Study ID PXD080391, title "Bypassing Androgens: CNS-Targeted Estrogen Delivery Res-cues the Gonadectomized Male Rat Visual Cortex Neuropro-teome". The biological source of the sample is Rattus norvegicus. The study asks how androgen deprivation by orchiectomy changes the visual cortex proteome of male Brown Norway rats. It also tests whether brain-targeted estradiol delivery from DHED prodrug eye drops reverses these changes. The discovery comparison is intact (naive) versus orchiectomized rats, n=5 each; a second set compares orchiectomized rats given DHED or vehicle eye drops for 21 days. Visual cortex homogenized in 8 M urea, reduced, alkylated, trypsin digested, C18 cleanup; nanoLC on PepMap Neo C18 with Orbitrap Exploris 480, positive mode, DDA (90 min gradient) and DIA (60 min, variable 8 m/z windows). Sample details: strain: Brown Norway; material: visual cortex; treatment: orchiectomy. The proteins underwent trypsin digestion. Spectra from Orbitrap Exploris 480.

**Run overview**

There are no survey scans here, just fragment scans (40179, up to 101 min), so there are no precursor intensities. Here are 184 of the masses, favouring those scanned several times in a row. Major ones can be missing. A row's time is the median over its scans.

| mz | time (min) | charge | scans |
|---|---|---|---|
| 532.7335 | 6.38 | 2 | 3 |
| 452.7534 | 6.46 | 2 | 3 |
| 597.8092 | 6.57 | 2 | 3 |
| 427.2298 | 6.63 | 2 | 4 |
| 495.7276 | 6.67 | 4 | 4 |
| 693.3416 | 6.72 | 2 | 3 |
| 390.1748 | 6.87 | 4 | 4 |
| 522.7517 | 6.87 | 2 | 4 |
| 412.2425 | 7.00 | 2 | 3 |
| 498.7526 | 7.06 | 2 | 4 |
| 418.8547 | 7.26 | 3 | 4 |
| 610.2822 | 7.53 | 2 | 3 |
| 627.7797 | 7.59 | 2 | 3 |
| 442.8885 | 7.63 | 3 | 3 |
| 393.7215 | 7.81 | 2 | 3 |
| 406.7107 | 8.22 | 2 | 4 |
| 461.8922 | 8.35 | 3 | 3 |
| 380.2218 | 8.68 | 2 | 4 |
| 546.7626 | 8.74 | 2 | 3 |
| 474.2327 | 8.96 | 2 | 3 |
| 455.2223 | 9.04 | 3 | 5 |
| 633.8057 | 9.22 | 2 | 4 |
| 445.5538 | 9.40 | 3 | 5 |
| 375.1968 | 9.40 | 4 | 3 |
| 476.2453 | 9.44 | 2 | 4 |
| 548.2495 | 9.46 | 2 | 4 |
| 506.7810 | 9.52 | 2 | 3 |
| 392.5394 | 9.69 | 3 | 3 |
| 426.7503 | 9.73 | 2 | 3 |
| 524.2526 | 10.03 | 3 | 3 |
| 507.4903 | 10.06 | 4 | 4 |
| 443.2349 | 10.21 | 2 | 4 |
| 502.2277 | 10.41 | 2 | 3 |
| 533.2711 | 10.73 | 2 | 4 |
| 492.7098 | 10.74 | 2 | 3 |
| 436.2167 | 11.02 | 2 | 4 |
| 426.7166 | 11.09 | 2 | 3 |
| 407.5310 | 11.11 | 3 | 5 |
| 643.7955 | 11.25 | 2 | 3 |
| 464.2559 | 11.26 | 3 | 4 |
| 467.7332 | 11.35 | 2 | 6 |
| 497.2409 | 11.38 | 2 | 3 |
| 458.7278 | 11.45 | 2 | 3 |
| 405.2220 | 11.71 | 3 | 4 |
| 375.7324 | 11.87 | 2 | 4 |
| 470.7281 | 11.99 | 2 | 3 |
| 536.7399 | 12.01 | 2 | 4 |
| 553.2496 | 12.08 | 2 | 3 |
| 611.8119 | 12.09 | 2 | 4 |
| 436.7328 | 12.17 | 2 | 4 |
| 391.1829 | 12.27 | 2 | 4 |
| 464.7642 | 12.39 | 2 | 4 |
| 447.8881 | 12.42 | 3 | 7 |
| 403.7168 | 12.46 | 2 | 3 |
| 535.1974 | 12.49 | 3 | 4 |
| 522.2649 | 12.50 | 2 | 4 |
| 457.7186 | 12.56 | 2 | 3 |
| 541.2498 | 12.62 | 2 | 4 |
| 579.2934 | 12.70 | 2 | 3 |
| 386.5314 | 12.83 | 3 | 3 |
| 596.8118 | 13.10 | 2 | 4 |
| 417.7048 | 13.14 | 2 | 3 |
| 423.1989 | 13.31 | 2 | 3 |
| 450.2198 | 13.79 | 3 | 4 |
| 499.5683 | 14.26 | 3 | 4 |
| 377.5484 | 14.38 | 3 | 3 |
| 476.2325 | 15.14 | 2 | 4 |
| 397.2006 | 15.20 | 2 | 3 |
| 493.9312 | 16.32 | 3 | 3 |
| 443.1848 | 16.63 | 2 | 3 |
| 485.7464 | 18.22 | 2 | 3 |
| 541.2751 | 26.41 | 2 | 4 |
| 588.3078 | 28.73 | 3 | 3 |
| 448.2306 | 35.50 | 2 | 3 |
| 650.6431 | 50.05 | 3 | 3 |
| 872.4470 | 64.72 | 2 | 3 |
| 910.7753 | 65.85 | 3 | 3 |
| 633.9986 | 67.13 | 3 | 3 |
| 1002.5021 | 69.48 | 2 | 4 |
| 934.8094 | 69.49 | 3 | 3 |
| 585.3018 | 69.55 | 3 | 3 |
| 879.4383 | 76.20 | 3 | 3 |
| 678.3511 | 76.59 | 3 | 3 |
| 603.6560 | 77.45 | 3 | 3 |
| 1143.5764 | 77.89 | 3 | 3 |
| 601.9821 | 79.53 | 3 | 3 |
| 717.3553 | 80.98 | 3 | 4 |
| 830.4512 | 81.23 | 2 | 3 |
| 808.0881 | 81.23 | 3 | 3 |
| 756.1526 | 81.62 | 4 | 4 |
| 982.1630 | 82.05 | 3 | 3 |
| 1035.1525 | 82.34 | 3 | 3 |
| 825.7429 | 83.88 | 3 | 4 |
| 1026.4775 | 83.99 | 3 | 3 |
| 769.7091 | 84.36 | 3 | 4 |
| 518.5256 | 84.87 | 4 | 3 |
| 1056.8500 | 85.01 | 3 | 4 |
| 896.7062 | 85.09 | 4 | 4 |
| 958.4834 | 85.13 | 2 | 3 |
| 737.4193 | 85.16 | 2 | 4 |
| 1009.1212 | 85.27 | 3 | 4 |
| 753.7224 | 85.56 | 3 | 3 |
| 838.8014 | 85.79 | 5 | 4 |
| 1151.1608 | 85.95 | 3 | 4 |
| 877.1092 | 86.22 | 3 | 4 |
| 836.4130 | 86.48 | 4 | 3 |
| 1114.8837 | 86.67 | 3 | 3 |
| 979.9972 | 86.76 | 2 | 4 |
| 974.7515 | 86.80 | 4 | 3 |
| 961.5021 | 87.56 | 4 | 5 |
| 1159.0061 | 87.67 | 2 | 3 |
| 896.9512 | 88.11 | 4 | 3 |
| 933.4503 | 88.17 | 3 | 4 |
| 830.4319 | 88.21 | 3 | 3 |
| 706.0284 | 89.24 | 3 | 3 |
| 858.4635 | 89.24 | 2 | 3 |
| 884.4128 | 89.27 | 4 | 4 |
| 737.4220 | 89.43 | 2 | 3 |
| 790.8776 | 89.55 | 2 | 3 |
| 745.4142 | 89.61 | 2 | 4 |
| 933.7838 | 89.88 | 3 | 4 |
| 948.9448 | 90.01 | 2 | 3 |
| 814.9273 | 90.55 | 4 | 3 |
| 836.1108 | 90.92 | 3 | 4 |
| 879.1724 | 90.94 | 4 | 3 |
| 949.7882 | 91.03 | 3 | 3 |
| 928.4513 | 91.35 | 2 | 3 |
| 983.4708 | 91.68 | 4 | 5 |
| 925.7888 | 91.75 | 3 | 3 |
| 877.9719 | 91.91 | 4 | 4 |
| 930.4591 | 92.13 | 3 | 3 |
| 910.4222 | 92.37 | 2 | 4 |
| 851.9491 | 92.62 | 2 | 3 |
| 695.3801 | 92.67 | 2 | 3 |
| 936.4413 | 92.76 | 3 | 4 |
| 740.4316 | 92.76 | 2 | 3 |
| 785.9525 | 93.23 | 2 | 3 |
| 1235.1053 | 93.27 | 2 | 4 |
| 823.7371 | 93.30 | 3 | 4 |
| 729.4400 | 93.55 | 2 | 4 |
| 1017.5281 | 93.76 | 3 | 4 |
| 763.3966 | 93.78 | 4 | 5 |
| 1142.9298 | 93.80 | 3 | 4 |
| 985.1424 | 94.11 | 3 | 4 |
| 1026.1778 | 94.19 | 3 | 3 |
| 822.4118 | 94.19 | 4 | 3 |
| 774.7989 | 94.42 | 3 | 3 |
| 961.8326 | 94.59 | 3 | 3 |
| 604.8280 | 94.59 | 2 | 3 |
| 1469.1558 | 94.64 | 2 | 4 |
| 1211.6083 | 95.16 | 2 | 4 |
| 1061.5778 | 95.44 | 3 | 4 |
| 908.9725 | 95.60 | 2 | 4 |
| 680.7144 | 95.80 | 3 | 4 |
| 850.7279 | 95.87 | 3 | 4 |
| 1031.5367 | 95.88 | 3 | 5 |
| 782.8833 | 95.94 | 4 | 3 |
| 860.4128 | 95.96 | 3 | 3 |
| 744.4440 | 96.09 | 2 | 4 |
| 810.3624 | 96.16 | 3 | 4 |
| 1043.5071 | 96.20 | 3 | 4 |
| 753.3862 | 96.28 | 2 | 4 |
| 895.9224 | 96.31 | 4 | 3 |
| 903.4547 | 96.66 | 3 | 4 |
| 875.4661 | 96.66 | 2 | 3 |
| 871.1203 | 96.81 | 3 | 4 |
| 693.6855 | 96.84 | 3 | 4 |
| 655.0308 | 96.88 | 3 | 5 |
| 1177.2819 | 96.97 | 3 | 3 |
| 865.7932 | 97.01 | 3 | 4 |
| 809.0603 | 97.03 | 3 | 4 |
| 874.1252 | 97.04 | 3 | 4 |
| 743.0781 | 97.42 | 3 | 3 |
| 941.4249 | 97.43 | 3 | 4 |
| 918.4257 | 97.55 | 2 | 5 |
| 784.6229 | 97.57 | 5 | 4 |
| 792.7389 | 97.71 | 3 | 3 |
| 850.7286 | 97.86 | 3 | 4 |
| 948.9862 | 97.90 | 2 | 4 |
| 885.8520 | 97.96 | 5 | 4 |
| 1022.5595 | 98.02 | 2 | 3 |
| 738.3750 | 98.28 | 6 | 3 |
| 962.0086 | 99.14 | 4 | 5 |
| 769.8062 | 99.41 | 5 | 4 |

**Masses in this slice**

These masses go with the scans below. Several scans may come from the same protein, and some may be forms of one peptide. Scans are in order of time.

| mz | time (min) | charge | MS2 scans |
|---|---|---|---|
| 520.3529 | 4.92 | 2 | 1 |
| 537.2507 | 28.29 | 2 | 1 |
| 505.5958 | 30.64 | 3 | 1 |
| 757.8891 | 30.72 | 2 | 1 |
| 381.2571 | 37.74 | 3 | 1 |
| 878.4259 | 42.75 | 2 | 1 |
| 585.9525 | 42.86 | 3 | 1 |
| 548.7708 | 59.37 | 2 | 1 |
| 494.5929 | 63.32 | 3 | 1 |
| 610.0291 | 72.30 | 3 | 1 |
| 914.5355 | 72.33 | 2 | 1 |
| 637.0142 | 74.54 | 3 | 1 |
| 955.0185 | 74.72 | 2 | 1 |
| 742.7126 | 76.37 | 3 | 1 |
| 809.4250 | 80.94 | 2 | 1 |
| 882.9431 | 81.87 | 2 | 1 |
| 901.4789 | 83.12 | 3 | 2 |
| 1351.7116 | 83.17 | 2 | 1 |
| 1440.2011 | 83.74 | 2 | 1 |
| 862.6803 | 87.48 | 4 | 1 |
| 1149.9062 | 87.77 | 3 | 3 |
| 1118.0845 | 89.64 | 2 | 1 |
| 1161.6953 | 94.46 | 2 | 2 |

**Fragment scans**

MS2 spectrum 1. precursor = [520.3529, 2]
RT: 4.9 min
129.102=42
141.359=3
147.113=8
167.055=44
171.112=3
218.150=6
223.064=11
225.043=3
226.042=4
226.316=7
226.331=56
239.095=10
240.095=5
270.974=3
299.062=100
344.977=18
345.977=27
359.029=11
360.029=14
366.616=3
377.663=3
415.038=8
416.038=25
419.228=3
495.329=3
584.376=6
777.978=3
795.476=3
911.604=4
Peak annotations: 147.113 [y(1) +K] | 218.150 [y(2) +A] | 584.376 [y(6)] | 911.604 [y(9) +AKK] | 129.102 [y(1)-H2O]
Candidates:
  KAKKPAVVAK | highly likely, 90%

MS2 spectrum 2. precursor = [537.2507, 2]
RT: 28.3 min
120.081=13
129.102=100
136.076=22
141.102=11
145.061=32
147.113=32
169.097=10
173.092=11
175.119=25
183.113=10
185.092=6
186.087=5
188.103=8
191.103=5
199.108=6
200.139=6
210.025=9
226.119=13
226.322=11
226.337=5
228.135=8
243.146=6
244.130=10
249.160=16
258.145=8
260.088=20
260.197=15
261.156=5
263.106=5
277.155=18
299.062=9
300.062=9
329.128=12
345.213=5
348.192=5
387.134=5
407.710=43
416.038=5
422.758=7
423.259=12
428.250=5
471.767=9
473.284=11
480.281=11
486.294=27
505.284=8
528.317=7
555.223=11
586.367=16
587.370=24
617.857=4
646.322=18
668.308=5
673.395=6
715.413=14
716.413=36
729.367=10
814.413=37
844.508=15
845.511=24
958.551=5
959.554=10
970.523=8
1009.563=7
Peak annotations: 147.113 [y(1) +K] | 260.197 [y(2) +I] | 486.294 [y(4) +PE] | 646.322 [y(5) +C(+57.02)] | 814.413 [y(7) +PA] | 407.710 [y(7)²⁺] | 145.061 [b(2) +SG] | 260.088 [b(3) +D] | 129.102 [y(1)-H2O] | 329.128 [internal PAC(+57.02)] | 387.134 [internal C(+57.02)PE] | 555.223 [internal PAC(+57.02)PE] | 668.308 [internal PAC(+57.02)PEI]
Candidates:
  SGDPAC(+57.02)PEIK | almost certain, 99%

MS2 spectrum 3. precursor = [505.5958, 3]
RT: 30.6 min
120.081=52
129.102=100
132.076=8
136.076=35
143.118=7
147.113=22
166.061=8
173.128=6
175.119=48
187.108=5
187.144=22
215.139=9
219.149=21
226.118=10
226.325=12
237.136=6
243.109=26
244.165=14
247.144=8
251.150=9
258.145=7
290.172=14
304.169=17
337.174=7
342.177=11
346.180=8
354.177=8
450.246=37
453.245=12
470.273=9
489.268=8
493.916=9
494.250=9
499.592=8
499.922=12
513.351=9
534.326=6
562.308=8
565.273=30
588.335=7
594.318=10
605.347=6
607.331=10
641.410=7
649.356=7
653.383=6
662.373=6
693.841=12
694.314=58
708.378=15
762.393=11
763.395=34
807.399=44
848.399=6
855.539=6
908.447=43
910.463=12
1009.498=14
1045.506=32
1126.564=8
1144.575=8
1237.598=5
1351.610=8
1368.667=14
Peak annotations: 175.119 [y(1) +R] | 450.246 [y(3) +FQ] | 565.273 [y(4) +D] | 694.314 [y(5) +E] | 807.399 [y(6) +L] | 908.447 [y(7) +T] | 1045.506 [y(8) +H] | 1144.575 [y(9) +V] | 693.841 [y(11)²⁺ +NQ] | 470.273 [b(4)] | 607.331 [b(5) +H] | 304.169 [b(5)²⁺] | 708.378 [b(6) +T] | 1126.564 [y(9)-H2O] | 1368.667 [y(11)-H2O] | 226.118 [b(2)-NH3] | 354.177 [b(3)-NH3] | 453.245 [b(4)-NH3] | 346.180 [b(6)-NH3²⁺] | 499.592 [parent-H2O³⁺] | 499.922 [parent-NH3³⁺] | 187.144 [internal TL-CO] | 215.139 [internal TL] | 237.136 [internal VH] | 243.109 [internal NQ] | 342.177 [internal NQV] | 120.081 [F immonium]
Candidates:
  KNQVHTLEDFQR | almost certain, 99%

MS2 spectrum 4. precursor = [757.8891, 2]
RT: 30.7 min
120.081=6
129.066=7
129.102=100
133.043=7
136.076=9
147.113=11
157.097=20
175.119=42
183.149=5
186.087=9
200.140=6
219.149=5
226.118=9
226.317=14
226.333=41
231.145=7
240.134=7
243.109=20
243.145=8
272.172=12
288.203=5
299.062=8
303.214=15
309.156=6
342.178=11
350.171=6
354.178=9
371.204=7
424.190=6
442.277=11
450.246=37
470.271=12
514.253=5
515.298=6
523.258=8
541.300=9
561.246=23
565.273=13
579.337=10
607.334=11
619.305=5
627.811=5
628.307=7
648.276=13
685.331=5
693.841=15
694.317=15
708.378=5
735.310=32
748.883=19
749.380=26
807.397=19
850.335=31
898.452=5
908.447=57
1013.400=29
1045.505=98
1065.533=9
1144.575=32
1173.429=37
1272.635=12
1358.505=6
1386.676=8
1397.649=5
Same neutral mass as scan 3, in a different charge state and at about the same time. Recurring here: that scan's y(3), y(4), y(5), y(6), y(7), y(8), y(9) and y(11)²⁺.
Peak annotations: 175.119 [y(1) +R] | 450.246 [y(3) +FQ] | 565.273 [y(4) +D] | 694.317 [y(5) +E] | 807.397 [y(6) +L] | 908.447 [y(7) +T] | 1045.505 [y(8) +H] | 523.258 [y(8)²⁺] | 1144.575 [y(9) +V] | 1272.635 [y(10) +Q] | 1386.676 [y(11) +N] | 693.841 [y(11)²⁺] | 243.145 [b(2) +KN] | 371.204 [b(3) +Q] | 470.271 [b(4) +V] | 607.334 [b(5) +H] | 708.378 [b(6) +T] | 1065.533 [b(9) +LED] | 514.253 [y(8)-H2O²⁺] | 627.811 [y(10)-H2O²⁺] | 628.307 [y(10)-NH3²⁺] | 685.331 [y(11)-NH3²⁺] | 226.118 [b(2)-NH3] | 354.178 [b(3)-NH3] | 442.277 [a(4)] | 579.337 [a(5)] | 748.883 [parent-H2O²⁺] | 749.380 [parent-NH3²⁺] | 243.109 [internal NQ] | 342.178 [internal NQV] | 120.081 [F immonium]
Candidates:
  KNQVHTLEDFQR | almost certain, 99%

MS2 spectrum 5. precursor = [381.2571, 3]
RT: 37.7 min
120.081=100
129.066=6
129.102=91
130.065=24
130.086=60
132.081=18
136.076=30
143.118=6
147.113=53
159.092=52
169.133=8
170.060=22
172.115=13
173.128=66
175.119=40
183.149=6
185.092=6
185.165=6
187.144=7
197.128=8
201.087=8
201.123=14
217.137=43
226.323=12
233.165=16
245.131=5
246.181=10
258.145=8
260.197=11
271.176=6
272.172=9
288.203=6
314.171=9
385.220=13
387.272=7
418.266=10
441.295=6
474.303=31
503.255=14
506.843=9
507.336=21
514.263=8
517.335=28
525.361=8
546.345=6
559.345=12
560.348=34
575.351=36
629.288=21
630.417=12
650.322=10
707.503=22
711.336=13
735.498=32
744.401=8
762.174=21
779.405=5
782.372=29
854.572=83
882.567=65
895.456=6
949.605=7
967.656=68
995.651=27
Peak annotations: 147.113 [y(1) +K] | 260.197 [y(2) +L] | 525.361 [b(4)] | 735.498 [b(6) +PI] | 882.567 [b(7) +F] | 995.651 [b(8) +L] | 129.102 [y(1)-H2O] | 130.086 [y(1)-NH3] | 120.081 [b(2)-NH3²⁺] | 707.503 [a(6)] | 854.572 [a(7)] | 967.656 [a(8)]
Candidates:
  RVIRPIFLK | highly likely, 95%

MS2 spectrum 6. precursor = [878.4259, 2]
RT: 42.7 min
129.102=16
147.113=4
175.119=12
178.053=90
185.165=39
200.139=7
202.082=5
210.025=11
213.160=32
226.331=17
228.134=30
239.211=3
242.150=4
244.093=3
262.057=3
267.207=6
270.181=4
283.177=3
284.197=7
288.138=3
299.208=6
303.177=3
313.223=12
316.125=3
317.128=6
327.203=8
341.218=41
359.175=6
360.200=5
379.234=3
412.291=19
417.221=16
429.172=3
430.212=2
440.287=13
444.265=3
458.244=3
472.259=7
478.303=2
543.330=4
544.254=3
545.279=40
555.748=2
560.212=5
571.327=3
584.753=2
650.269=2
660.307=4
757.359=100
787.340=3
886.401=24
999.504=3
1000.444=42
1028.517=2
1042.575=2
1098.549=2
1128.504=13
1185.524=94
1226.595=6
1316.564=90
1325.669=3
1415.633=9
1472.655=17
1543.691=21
Peak annotations: 175.119 [y(1) +R] | 303.177 [y(2) +Q] | 360.200 [y(3) +G] | 417.221 [y(4) +G] | 545.279 [y(5) +Q] | 660.307 [y(6) +D] | 757.359 [y(7) +P] | 886.401 [y(8) +E] | 1000.444 [y(9) +N] | 1128.504 [y(10) +Q] | 1185.524 [y(11) +G] | 1316.564 [y(12) +M] | 1415.633 [y(13) +V] | 1472.655 [y(14) +G] | 1543.691 [y(15) +A] | 213.160 [b(2) +LV] | 284.197 [b(3) +A] | 341.218 [b(4) +G] | 440.287 [b(5) +V] | 571.327 [b(6) +M] | 555.748 [y(10)-H2O²⁺] | 584.753 [y(11)-NH3²⁺] | 650.269 [y(12)-NH3²⁺] | 185.165 [a(2)] | 313.223 [a(4)] | 412.291 [a(5)] | 543.330 [a(6)] | 228.134 [internal VAG] | 244.093 [internal NE] | 288.138 [internal GVM] | 317.128 [internal MGQ] | 327.203 [internal VAGV] | 359.175 [internal AGVM] | 429.172 [internal GQNE]
Candidates:
  LVAGVMGQNEPDQGGQR | almost certain, 99%

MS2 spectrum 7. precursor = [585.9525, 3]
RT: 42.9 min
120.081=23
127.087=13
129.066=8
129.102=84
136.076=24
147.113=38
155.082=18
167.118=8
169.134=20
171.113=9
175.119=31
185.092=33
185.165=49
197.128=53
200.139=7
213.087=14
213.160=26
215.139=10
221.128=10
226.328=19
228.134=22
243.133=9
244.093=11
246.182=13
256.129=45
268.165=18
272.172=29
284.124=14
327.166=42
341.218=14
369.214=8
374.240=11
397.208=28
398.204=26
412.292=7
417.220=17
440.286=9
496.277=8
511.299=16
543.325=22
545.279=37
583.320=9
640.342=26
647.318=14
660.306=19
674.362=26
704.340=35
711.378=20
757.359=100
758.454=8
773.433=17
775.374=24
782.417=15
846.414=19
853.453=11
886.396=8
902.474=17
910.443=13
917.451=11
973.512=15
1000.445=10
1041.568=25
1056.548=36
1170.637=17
The same neutral mass as scan 6, in a different charge state and at about the same time. The peaks in common include that scan's b(5), y(1), y(4), y(5), y(6), y(7), y(8) and y(9).
Peak annotations: 175.119 [y(1) +R] | 417.220 [y(4) +GGQ] | 545.279 [y(5) +Q] | 660.306 [y(6) +D] | 757.359 [y(7) +P] | 886.396 [y(8) +E] | 1000.445 [y(9) +N] | 213.160 [b(2) +LV] | 341.218 [b(4) +AG] | 440.286 [b(5) +V] | 185.165 [a(2)] | 412.292 [a(5)] | 228.134 [internal VAG]
Candidates:
  LVAGVMGQNEPDQGGQR | almost certain, 99%

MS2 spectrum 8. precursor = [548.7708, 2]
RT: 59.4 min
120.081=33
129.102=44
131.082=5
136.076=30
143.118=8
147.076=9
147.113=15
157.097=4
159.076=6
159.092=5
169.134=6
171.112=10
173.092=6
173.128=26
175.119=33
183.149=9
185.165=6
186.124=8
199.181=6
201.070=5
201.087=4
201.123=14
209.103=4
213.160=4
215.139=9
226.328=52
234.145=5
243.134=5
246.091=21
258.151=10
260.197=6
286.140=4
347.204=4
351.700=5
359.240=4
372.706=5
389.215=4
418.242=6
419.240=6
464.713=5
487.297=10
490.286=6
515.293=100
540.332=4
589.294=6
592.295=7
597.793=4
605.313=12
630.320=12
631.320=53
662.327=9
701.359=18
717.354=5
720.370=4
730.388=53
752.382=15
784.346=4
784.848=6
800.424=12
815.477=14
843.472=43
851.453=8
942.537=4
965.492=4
Peak annotations: 147.113 [y(1) +K] | 260.197 [y(2) +L] | 490.286 [y(4) +TE] | 605.313 [y(5) +D] | 752.382 [y(6) +F] | 851.453 [y(7) +V] | 965.492 [y(8) +N] | 246.091 [b(2) +MN] | 129.102 [y(1)-H2O] | 120.081 [F immonium]
Candidates:
  MNVFDTELK | highly likely, 90%

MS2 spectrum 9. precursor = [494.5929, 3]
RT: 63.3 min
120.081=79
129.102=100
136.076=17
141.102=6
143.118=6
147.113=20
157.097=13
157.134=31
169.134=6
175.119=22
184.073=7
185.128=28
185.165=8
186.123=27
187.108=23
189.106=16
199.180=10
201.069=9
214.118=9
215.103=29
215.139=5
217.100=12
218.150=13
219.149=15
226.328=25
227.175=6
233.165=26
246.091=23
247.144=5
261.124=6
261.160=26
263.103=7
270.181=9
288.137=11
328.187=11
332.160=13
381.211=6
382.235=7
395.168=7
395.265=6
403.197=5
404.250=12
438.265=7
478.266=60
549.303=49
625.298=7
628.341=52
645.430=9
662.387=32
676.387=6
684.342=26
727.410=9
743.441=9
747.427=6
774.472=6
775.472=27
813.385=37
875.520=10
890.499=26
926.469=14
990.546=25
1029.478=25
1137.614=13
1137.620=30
Compared with scan 8, this peptide measures about 385.23 Da heavier. Shared peaks include that scan's b(2) and y(1). Shifted by that mass: scan 8's y(2) to 645.430 (y(6) here), y(4) to 875.520 (y(8) here), y(5) to 990.546 (y(9) here), y(6) to 1137.614 (y(10) here).
Peak annotations: 147.113 [y(1) +K] | 404.250 [y(4) +GLS] | 645.430 [y(6) +LK] | 774.472 [y(7) +E] | 875.520 [y(8) +T] | 438.265 [y(8)²⁺] | 990.546 [y(9) +D] | 1137.614 [y(10) +F] | 246.091 [b(2) +MN] | 129.102 [y(1)-H2O] | 120.081 [F immonium]
Candidates:
  MNVFDTELKGLSK | almost certain, 99%

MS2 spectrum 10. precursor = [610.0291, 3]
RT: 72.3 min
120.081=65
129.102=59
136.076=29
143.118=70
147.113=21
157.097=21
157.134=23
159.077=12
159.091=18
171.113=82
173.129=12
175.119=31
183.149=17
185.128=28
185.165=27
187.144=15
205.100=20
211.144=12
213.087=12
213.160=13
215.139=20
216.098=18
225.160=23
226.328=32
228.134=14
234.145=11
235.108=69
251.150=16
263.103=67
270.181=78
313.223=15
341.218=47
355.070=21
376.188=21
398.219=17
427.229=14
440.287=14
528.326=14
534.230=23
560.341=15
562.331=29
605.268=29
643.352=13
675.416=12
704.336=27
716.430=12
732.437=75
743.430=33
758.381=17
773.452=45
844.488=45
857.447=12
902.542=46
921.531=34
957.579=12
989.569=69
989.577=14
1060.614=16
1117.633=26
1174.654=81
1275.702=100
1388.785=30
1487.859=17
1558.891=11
Peak annotations: 175.119 [y(1) +R] | 562.331 [y(5)] | 675.416 [y(6) +L] | 732.437 [y(7) +G] | 902.542 [y(9) +GL] | 989.577 [y(10) +S] | 1060.614 [y(11) +A] | 1117.633 [y(12) +G] | 1174.654 [y(13) +G] | 1275.702 [y(14) +T] | 1388.785 [y(15) +I] | 1487.859 [y(16) +V] | 1558.891 [y(17) +A] | 171.113 [b(2) +GL] | 270.181 [b(3) +V] | 341.218 [b(4) +A] | 440.287 [b(5) +V] | 143.118 [a(2)] | 313.223 [a(4)] | 159.077 [internal TG] | 185.165 [internal LV-CO] | 187.144 [internal IT-CO] | 213.160 [internal LV] | 215.139 [internal IT] | 216.098 [internal TGG] | 228.134 [internal GLG]
Candidates:
  GLVAVITGGASGLGLSTAKR | almost certain, 99%

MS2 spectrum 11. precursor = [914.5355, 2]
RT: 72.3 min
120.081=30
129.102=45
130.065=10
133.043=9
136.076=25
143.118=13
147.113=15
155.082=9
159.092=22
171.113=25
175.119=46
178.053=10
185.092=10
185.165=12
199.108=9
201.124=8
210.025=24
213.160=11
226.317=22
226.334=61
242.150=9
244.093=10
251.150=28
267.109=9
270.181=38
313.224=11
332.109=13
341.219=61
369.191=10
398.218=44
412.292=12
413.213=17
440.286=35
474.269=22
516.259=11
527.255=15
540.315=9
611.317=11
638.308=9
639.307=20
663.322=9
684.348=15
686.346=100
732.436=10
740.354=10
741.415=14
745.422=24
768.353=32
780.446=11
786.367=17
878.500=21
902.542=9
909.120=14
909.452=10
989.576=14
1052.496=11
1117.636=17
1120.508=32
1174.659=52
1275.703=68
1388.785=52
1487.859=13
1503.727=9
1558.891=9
The same neutral mass as scan 10, at another charge and at about the same time. Recurring here: scan 10's y(9), y(10), y(12), y(13), y(14), y(15), y(16) and y(17).
Peak annotations: 175.119 [y(1) +R] | 732.436 [y(7)] | 902.542 [y(9) +GL] | 989.576 [y(10) +S] | 1117.636 [y(12) +GA] | 1174.659 [y(13) +G] | 1275.703 [y(14) +T] | 1388.785 [y(15) +I] | 1487.859 [y(16) +V] | 1558.891 [y(17) +A] | 171.113 [b(2) +GL] | 270.181 [b(3) +V] | 341.219 [b(4) +A] | 440.286 [b(5) +V] | 143.118 [a(2)] | 313.224 [a(4)] | 412.292 [a(5)]
Candidates:
  GLVAVITGGASGLGLSTAKR | almost certain, 99%

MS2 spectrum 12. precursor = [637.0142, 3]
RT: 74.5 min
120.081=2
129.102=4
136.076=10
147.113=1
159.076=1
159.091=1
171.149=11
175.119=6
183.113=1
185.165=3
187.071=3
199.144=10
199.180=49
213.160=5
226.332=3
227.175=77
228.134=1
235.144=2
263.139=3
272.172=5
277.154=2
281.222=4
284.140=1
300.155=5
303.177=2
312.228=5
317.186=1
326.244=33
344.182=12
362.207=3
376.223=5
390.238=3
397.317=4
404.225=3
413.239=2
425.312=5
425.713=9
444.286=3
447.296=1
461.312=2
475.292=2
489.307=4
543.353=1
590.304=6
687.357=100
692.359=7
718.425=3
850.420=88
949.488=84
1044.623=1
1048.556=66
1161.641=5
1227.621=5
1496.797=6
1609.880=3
Peak annotations: 175.119 [y(1) +R] | 272.172 [y(2) +P] | 1227.621 [y(11)] | 692.359 [y(13)²⁺ +GV] | 1496.797 [y(14) +L] | 1609.880 [y(15) +L] | 187.071 [b(2) +DA] | 300.155 [b(3) +L] | 413.239 [b(4) +L] | 687.357 [y(5)-NH3] | 344.182 [y(5)-NH3²⁺] | 159.076 [a(2)] | 120.081 [F immonium]
Candidates:
  DALLLGVPAGSNPFREPR | highly likely, 90%
Probably mixed in: LLVVYPWTQR (2+, m/z 637.87): 227.175 [b(2)] | 303.177 [y(2)] | 326.244 [b(3)] | 404.225 [y(3)] | 425.312 [b(4)] | 590.304 [y(4)] | 850.420 [y(6)] | 949.488 [y(7)] | 1048.556 [y(8)] | 1161.641 [y(9)]

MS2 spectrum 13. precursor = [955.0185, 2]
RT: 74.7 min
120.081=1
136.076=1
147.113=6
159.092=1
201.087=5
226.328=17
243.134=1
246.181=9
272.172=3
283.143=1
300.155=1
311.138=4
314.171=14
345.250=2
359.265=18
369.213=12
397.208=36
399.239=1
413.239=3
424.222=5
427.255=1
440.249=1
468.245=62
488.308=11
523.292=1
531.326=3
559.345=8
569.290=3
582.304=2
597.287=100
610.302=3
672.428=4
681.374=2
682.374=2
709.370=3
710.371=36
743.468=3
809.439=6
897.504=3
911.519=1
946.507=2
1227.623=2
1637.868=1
The same neutral mass as scan 12, at another charge and at about the same time. Shared peaks include that scan's b(3), b(4), y(2) and y(11).
Peak annotations: 272.172 [y(2) +PR] | 1227.623 [y(11)] | 897.504 [y(17)²⁺] | 300.155 [b(3) +DAL] | 413.239 [b(4) +L] | 1637.868 [b(16)] | 946.507 [parent-NH3²⁺] | 120.081 [F immonium]
Candidates:
  DALLLGVPAGSNPFREPR | highly likely, 90%

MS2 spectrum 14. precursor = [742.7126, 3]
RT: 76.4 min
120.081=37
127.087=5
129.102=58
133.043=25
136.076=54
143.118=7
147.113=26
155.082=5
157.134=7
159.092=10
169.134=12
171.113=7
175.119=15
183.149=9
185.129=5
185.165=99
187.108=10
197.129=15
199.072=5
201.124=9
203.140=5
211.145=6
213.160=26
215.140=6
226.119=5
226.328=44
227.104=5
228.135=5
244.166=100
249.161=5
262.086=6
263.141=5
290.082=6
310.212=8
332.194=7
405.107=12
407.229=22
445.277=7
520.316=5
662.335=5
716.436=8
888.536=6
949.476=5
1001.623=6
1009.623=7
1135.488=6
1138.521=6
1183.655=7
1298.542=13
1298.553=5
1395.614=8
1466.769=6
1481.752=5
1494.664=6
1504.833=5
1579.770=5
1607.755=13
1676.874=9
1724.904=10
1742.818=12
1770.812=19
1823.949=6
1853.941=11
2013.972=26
Peak annotations: 147.113 [y(1) +K] | 244.166 [y(2) +P] | 407.229 [y(3) +Y] | 520.316 [y(4) +L] | 716.436 [y(6) +PV] | 1724.904 [y(14)] | 1853.941 [y(15) +E] | 2013.972 [y(16) +C(+57.02)] | 213.160 [b(2) +LV] | 1607.755 [b(13)] | 129.102 [y(1)-H2O] | 185.165 [a(2)] | 169.134 [internal PV-CO] | 197.129 [internal PV] | 262.086 [internal C(+57.02)E-CO] | 290.082 [internal C(+57.02)E] | 310.212 [internal PVL] | 405.107 [internal C(+57.02)ED] | 120.081 [F immonium] | 133.043 [C(cam) immonium] | 136.076 [Y immonium]
Candidates:
  LVC(+57.02)EDVNVDRFYPVLYPK | almost certain, 99%

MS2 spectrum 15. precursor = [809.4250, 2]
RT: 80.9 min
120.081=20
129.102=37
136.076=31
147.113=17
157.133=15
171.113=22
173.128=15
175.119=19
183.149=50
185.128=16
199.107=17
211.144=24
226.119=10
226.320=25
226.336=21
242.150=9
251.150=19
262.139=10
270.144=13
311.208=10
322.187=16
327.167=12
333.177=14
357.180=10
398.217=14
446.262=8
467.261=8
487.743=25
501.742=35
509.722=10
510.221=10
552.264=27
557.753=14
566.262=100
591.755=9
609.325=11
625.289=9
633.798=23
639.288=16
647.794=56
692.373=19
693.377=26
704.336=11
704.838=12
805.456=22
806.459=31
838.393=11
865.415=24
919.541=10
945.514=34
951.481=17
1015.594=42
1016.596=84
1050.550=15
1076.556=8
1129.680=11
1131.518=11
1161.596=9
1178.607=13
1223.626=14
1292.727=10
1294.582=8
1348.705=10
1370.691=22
Peak annotations: 147.113 [y(1) +K] | 262.139 [y(2) +D] | 333.177 [y(3) +A] | 446.262 [y(4) +L] | 609.325 [y(5) +Y] | 838.393 [y(7) +ND] | 951.481 [y(8) +L] | 1050.550 [y(9) +V] | 1178.607 [y(10) +Q] | 1348.705 [y(12) +GL] | 199.107 [b(2) +TP] | 270.144 [b(3) +A] | 327.167 [b(4) +G] | 129.102 [y(1)-H2O] | 171.113 [a(2)] | 242.150 [a(3)] | 136.076 [Y immonium]
Candidates:
  TPAGLQVLNDYLADK | almost certain, 99%
Probably mixed in: IANDHSLNHEYLPILGLAEFR (3+, m/z 808.09): 175.119 [y(1)] | 185.128 [b(2)] | 322.187 [y(2)] | 692.373 [y(6)] | 805.456 [y(7)] | 865.415 [b(8)] | 1015.594 [y(9)] | 1131.518 [b(10)] | 1294.582 [b(11)]

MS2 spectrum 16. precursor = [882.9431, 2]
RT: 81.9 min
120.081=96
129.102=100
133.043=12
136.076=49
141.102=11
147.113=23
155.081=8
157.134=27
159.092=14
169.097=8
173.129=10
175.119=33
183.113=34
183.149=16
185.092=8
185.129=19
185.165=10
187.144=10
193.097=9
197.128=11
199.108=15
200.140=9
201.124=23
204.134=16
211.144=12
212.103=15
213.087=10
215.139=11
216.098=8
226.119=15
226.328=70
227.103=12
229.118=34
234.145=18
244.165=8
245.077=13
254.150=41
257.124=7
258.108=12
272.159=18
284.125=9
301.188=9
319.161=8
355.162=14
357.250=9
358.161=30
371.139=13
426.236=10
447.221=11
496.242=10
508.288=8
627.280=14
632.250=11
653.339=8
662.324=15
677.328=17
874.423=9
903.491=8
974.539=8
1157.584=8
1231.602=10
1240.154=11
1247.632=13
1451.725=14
Peak annotations: 147.113 [y(1) +K] | 447.221 [y(4) +DNA] | 677.328 [y(6) +MV] | 903.491 [y(8) +LI] | 974.539 [y(9) +A] | 1247.632 [y(12) +SDA] | 1451.725 [y(14) +GF] | 185.129 [b(2) +IA] | 129.102 [y(1)-H2O] | 200.140 [y(2)-H2O] | 201.124 [y(2)-NH3] | 157.134 [a(2)] | 874.423 [parent-NH3²⁺] | 258.108 [internal AEG] | 120.081 [F immonium]
Candidates:
  IAEGFSDAALIMVDNAK | almost certain, 99%

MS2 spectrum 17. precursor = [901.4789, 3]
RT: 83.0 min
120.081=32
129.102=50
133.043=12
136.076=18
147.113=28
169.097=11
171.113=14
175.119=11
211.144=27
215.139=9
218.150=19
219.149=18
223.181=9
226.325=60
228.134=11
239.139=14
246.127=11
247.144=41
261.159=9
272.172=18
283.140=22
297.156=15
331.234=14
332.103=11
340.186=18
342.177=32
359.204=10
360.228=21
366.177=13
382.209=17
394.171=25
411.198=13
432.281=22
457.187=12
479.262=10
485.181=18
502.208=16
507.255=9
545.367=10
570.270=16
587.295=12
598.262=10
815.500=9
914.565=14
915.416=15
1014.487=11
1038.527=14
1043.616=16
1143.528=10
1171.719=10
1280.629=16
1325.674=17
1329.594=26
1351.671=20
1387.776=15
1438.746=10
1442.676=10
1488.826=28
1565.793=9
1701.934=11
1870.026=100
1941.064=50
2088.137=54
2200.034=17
Peak annotations: 147.113 [y(1) +K] | 218.150 [y(2) +A] | 331.234 [y(3) +L] | 432.281 [y(4) +T] | 545.367 [y(5) +L] | 815.500 [y(8) +QAA] | 914.565 [y(9) +V] | 1043.616 [y(10) +E] | 1387.776 [y(13) +SEK] | 1488.826 [y(14) +T] | 1701.934 [y(16) +NV] | 1870.026 [y(18) +PA] | 1941.064 [y(19) +A] | 2088.137 [y(20) +F] | 171.113 [b(2) +LG] | 228.134 [b(3) +G] | 342.177 [b(4) +N] | 502.208 [b(5) +C(+57.02)] | 129.102 [y(1)-H2O] | 485.181 [b(5)-NH3] | 598.262 [b(6)-NH3] | 169.097 [internal AP] | 215.139 [internal LT] | 261.159 [internal IF] | 283.140 [internal PAN] | 332.103 [internal GNC(+57.02)] | 382.209 [internal PANV] | 120.081 [F immonium] | 133.043 [C(cam) immonium]
Candidates:
  LGGNC(+57.02)IFAPANVTSEKEVQAALTLAK | almost certain, 99%

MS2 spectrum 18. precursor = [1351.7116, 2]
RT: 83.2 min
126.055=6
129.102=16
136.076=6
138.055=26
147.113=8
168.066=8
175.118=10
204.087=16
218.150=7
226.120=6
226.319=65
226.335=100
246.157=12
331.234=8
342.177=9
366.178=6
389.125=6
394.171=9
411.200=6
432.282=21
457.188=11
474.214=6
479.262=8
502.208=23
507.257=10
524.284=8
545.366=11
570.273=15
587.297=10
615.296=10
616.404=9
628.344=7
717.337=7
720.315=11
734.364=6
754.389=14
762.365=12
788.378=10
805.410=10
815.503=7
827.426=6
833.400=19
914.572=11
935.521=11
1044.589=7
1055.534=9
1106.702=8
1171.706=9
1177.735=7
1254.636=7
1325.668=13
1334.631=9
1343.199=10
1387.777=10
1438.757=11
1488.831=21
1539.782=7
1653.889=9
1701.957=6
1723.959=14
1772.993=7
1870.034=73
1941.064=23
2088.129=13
The same neutral mass as scan 17, at another charge and at about the same time. Shared peaks include scan 17's y(8), y(9), y(13), y(14), y(16), y(18), y(19) and y(20).
Peak annotations: 147.113 [y(1) +K] | 218.150 [y(2) +A] | 331.234 [y(3) +L] | 432.282 [y(4) +T] | 545.366 [y(5) +L] | 616.404 [y(6) +A] | 815.503 [y(8) +QA] | 914.572 [y(9) +V] | 1171.706 [y(11) +KE] | 1387.777 [y(13) +SE] | 1488.831 [y(14) +T] | 1701.957 [y(16) +NV] | 1772.993 [y(17) +A] | 1870.034 [y(18) +P] | 935.521 [y(18)²⁺] | 1941.064 [y(19) +A] | 2088.129 [y(20) +F] | 342.177 [b(4)] | 502.208 [b(5) +C(+57.02)] | 615.296 [b(6) +I] | 762.365 [b(7) +F] | 833.400 [b(8) +A] | 129.102 [y(1)-H2O] | 474.214 [a(5)] | 587.297 [a(6)] | 734.364 [a(7)] | 805.410 [a(8)] | 1343.199 [parent-NH3²⁺] | 389.125 [internal GGNC(+57.02)]
Candidates:
  LGGNC(+57.02)IFAPANVTSEKEVQAALTLAK | almost certain, 99%

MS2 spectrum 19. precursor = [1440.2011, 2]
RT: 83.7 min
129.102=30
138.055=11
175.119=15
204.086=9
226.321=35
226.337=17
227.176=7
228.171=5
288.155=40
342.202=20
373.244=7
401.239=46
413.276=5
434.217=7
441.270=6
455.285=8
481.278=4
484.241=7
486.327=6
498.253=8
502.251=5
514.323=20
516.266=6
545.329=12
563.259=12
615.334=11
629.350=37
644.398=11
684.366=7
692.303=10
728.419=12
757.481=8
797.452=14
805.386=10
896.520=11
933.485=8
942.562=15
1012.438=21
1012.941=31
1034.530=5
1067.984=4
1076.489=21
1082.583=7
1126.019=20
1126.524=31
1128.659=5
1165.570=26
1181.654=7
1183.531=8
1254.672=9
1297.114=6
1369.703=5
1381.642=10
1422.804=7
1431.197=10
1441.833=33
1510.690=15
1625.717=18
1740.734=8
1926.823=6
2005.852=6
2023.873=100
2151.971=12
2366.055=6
Peak annotations: 175.119 [y(1) +R] | 434.217 [y(3) +C(+57.02)V] | 563.259 [y(4) +E] | 692.303 [y(5) +E] | 805.386 [y(6) +L] | 933.485 [y(7) +K] | 1034.530 [y(8) +T] | 1165.570 [y(9) +M] | 1381.642 [y(11) +TD] | 1510.690 [y(12) +E] | 1625.717 [y(13) +D] | 1740.734 [y(14) +D] | 1926.823 [y(15) +W] | 2023.873 [y(16) +P] | 1012.438 [y(16)²⁺] | 2151.971 [y(17) +K] | 1076.489 [y(17)²⁺] | 1126.019 [y(18)²⁺ +V] | 2366.055 [y(19) +D] | 1183.531 [y(19)²⁺] | 288.155 [b(3) +SSI] | 401.239 [b(4) +L] | 514.323 [b(5) +L] | 629.350 [b(6) +D] | 728.419 [b(7) +V] | 1254.672 [b(11)] | 1369.703 [b(12) +D] | 2005.852 [y(16)-H2O] | 1067.984 [y(17)-NH3²⁺] | 373.244 [a(4)] | 486.327 [a(5)] | 1431.197 [parent-H2O²⁺] | 227.176 [internal IL] | 228.171 [internal VK] | 342.202 [internal LLD] | 441.270 [internal LLDV] | 455.285 [internal ILLD] | 1012.941 [y(16)²⁺ isotope] | 1126.524 [y(18)²⁺ isotope]
Candidates:
  SSILLDVKPWDDETDMTKLEEC(+57.02)VR | highly likely, 90%

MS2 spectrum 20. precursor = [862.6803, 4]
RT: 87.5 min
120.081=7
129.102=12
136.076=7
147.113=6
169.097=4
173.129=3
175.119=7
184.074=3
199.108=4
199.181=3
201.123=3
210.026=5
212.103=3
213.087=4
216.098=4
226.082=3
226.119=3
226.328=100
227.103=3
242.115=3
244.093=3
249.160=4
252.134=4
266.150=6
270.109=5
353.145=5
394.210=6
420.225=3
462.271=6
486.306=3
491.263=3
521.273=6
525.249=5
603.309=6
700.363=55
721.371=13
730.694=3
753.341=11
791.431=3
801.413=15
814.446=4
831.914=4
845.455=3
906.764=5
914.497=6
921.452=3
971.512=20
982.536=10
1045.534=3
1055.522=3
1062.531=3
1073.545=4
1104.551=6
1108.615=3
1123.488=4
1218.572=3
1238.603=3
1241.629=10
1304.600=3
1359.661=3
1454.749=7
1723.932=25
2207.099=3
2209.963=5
Peak annotations: 175.119 [y(1) +R] | 603.309 [y(5)] | 700.363 [y(6) +P] | 801.413 [y(7) +T] | 914.497 [y(8) +L] | 971.512 [y(9) +G] | 1454.749 [y(14)] | 1055.522 [y(21)²⁺] | 2207.099 [y(22) +P] | 1238.603 [y(25)²⁺ +TPA] | 525.249 [b(6)] | 721.371 [b(8) +PV] | 1073.545 [b(12)] | 1241.629 [b(14) +PA] | 921.452 [y(18)-NH3²⁺] | 226.119 [internal GPA] | 252.134 [internal PPG] | 266.150 [internal PPA] | 270.109 [internal PDG] | 394.210 [internal PGPAA] | 420.225 [internal PAPPG] | 462.271 [internal PPAPV] | 491.263 [internal PPGPAA] | 521.273 [internal PPGTPA]
Candidates:
  GAMPPAPVPPGTPAPPGPAAMMPDGTLGLTPPTTER | highly likely, 90%

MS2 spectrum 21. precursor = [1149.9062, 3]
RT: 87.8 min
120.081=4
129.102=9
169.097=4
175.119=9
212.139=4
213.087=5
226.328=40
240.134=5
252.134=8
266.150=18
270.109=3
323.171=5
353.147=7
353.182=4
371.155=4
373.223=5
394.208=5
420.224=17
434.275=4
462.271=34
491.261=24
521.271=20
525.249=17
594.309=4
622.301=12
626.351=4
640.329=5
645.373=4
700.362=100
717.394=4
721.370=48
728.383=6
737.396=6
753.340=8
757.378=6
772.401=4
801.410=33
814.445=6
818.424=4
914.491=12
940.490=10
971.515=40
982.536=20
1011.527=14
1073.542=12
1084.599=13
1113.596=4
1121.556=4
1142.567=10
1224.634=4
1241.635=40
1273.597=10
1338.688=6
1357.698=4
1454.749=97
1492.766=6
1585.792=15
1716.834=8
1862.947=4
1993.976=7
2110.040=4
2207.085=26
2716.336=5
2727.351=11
The same neutral mass as scan 20, at another charge and at about the same time. Shared peaks include that scan's b(14), y(1), y(6), y(7), y(8), y(9), y(14) and y(22).
Peak annotations: 175.119 [y(1) +R] | 700.362 [y(6)] | 801.410 [y(7) +T] | 914.491 [y(8) +L] | 971.515 [y(9) +G] | 1084.599 [y(10) +L] | 1357.698 [y(13) +DGT] | 1454.749 [y(14) +P] | 1585.792 [y(15) +M] | 1716.834 [y(16) +M] | 2110.040 [y(21)] | 2207.085 [y(22) +P] | 2727.351 [y(28)] | 525.249 [b(6)] | 622.301 [b(7) +P] | 721.370 [b(8) +V] | 818.424 [b(9) +P] | 1073.542 [b(12) +PGT] | 1241.635 [b(14) +PA] | 1338.688 [b(15) +P] | 1492.766 [b(17) +PG] | 1993.976 [b(22)] | 594.309 [a(7)] | 169.097 [internal PA] | 213.087 [internal PD] | 240.134 [internal PAA] | 252.134 [internal PPG] | 266.150 [internal PPA] | 270.109 [internal PDG] | 323.171 [internal APPG] | 353.182 [internal PPGT] | 371.155 [internal PDGT] | 394.208 [internal PGPAA] | 420.224 [internal PAPPG] | 462.271 [internal PPAPV] | 491.261 [internal PPGPAA] | 521.271 [internal PPGTPA]
Candidates:
  GAMPPAPVPPGTPAPPGPAAMMPDGTLGLTPPTTER | almost certain, 99%

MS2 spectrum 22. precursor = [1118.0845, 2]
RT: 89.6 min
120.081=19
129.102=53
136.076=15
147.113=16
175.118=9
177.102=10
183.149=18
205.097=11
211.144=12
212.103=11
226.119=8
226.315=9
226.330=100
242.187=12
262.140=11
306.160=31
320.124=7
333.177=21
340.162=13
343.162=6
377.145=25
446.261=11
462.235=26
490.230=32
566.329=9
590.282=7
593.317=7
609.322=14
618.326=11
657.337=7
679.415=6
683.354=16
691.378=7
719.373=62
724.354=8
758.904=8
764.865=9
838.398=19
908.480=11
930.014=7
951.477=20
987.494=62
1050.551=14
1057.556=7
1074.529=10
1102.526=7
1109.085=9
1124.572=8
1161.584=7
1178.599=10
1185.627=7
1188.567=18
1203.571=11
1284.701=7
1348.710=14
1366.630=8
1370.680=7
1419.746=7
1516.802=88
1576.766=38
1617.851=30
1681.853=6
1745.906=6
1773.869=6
Relative to scan 15, the neutral mass is about 617.32 Da heavier. Shared peaks include scan 15's y(3), y(4), y(5), y(7), y(8), y(9), y(10) and y(12).
Peak annotations: 147.113 [y(1) +K] | 262.140 [y(2) +D] | 333.177 [y(3) +A] | 446.261 [y(4) +L] | 609.322 [y(5) +Y] | 724.354 [y(6) +D] | 838.398 [y(7) +N] | 951.477 [y(8) +L] | 1050.551 [y(9) +V] | 1178.599 [y(10) +Q] | 1348.710 [y(12) +GL] | 1419.746 [y(13) +A] | 1516.802 [y(14) +P] | 758.904 [y(14)²⁺] | 1617.851 [y(15) +T] | 930.014 [y(17)²⁺ +LK] | 205.097 [b(2) +GF] | 377.145 [b(4) +GD] | 490.230 [b(5) +L] | 618.326 [b(6) +K] | 719.373 [b(7) +T] | 1185.627 [b(12)] | 593.317 [b(12)²⁺] | 1284.701 [b(13) +V] | 129.102 [y(1)-H2O] | 1161.584 [y(10)-NH3] | 177.102 [a(2)] | 462.235 [a(5)] | 691.378 [a(7)] | 1109.085 [parent-H2O²⁺] | 226.119 [internal PAG] | 242.187 [internal LK] | 320.124 [internal FGD] | 343.162 [internal LND] | 566.329 [internal PAGLQV] | 120.081 [F immonium] | 136.076 [Y immonium]
Candidates:
  GFGDLKTPAGLQVLNDYLADK | almost certain, 99%

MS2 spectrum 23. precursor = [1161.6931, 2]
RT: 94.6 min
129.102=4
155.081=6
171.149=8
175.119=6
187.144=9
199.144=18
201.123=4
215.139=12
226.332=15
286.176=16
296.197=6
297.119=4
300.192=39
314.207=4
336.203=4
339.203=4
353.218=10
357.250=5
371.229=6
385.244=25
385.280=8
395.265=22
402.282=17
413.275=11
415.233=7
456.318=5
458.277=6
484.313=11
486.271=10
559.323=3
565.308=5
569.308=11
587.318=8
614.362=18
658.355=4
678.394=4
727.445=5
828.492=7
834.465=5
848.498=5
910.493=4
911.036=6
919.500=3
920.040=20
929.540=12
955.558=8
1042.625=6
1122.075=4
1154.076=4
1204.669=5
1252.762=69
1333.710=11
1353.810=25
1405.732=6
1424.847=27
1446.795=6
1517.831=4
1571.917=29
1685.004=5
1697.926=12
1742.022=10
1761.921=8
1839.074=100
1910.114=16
Peak annotations: 175.119 [y(1) +R] | 402.282 [y(3) +KV] | 614.362 [y(5) +PD] | 727.445 [y(6) +L] | 828.492 [y(7) +T] | 929.540 [y(8) +T] | 1042.625 [y(9) +L] | 1252.762 [y(11) +PL] | 1353.810 [y(12) +T] | 1424.847 [y(13) +A] | 1571.917 [y(14) +F] | 1685.004 [y(15) +L] | 1742.022 [y(16) +G] | 1839.074 [y(17) +P] | 920.040 [y(17)²⁺] | 1910.114 [y(18) +A] | 955.558 [y(18)²⁺] | 199.144 [b(2) +VV] | 300.192 [b(3) +T] | 413.275 [b(4) +I] | 484.313 [b(5) +A] | 911.036 [y(17)-H2O²⁺] | 395.265 [b(4)-H2O] | 171.149 [a(2)] | 385.280 [a(4)] | 456.318 [a(5)] | 155.081 [internal PG] | 187.144 [internal TI-CO] | 201.123 [internal VT] | 215.139 [internal TI] | 286.176 [internal TIA] | 296.197 [internal VTI-H2O] | 314.207 [internal VTI] | 339.203 [internal IAPG] | 385.244 [internal VTIA] | 415.233 [internal PGLF] | 486.271 [internal PGLFA] | 587.318 [internal PGLFAT]
Candidates:
  VVTIAPGLFATPLLTTLPDKVR | almost certain, 99%

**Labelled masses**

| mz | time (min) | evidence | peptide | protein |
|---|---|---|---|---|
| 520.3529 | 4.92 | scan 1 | KAKKPAVVAK | Eef1b2 |
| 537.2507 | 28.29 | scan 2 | SGDPAC(+57.02)PEIK | Rap1gap |
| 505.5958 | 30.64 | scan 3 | KNQVHTLEDFQR | Hsd17b10 |
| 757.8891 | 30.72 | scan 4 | KNQVHTLEDFQR | Hsd17b10 |
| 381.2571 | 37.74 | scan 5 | RVIRPIFLK | Reep5 (or a close relative) |
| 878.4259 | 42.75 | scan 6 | LVAGVMGQNEPDQGGQR | Hsd17b10 |
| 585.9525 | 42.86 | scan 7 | LVAGVMGQNEPDQGGQR | Hsd17b10 |
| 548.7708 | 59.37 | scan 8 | MNVFDTELK | Atp2a2 |
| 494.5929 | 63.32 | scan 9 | MNVFDTELKGLSK | Atp2a2 |
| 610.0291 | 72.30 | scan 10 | GLVAVITGGASGLGLSTAKR | Hsd17b10 |
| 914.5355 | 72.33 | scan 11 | GLVAVITGGASGLGLSTAKR | Hsd17b10 |
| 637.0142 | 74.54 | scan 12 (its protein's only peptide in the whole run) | DALLLGVPAGSNPFREPR | Gng10 (rests on one peptide) |
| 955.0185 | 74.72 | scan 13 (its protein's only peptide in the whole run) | DALLLGVPAGSNPFREPR | Gng10 (rests on one peptide) |
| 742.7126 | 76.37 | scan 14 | LVC(+57.02)EDVNVDRFYPVLYPK | Rap1gap |
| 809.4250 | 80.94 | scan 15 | TPAGLQVLNDYLADK | Eef1b2 |
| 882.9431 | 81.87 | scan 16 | IAEGFSDAALIMVDNAK | Emc8 |
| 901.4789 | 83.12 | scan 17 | LGGNC(+57.02)IFAPANVTSEKEVQAALTLAK | Hsd17b10 |
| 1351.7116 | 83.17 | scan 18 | LGGNC(+57.02)IFAPANVTSEKEVQAALTLAK | Hsd17b10 |
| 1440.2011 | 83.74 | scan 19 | SSILLDVKPWDDETDMTKLEEC(+57.02)VR | Eef1b2 |
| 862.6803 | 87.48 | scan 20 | GAMPPAPVPPGTPAPPGPAAMMPDGTLGLTPPTTER | Nono |
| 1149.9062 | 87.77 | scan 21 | GAMPPAPVPPGTPAPPGPAAMMPDGTLGLTPPTTER | Nono |
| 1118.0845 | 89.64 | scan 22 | GFGDLKTPAGLQVLNDYLADK | Eef1b2 |
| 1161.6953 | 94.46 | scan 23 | VVTIAPGLFATPLLTTLPDKVR | Hsd17b10 |

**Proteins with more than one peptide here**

- Scans 1, 15, 19 and 22: 4 peptides of Elongation factor 1-beta (Eef1b2, A6IPG1). These scans cover residues 2-22 and 130-163 of its 225 residues.
- Scans 2 and 14: 2 peptides of RAP1, GTPase activating protein 1, isoform CRA_a (Rap1gap, A6ITE4). These scans cover residues 223-240 and 703-712 of its 727 residues.
- Scans 3, 4, 6, 7, 10, 11, 17, 18 and 23: 5 peptides of 3-hydroxyacyl-CoA dehydrogenase type-2 (Hsd17b10, O70351). These scans cover residues 10-29, 54-79, 105-116, 131-147 and 193-214 of its 261 residues.
- Scans 8 and 9: 2 peptides of Sarcoplasmic/endoplasmic reticulum calcium ATPase 2 (Atp2a2, P11507). These scans cover residues 452-464 of its 1043 residues.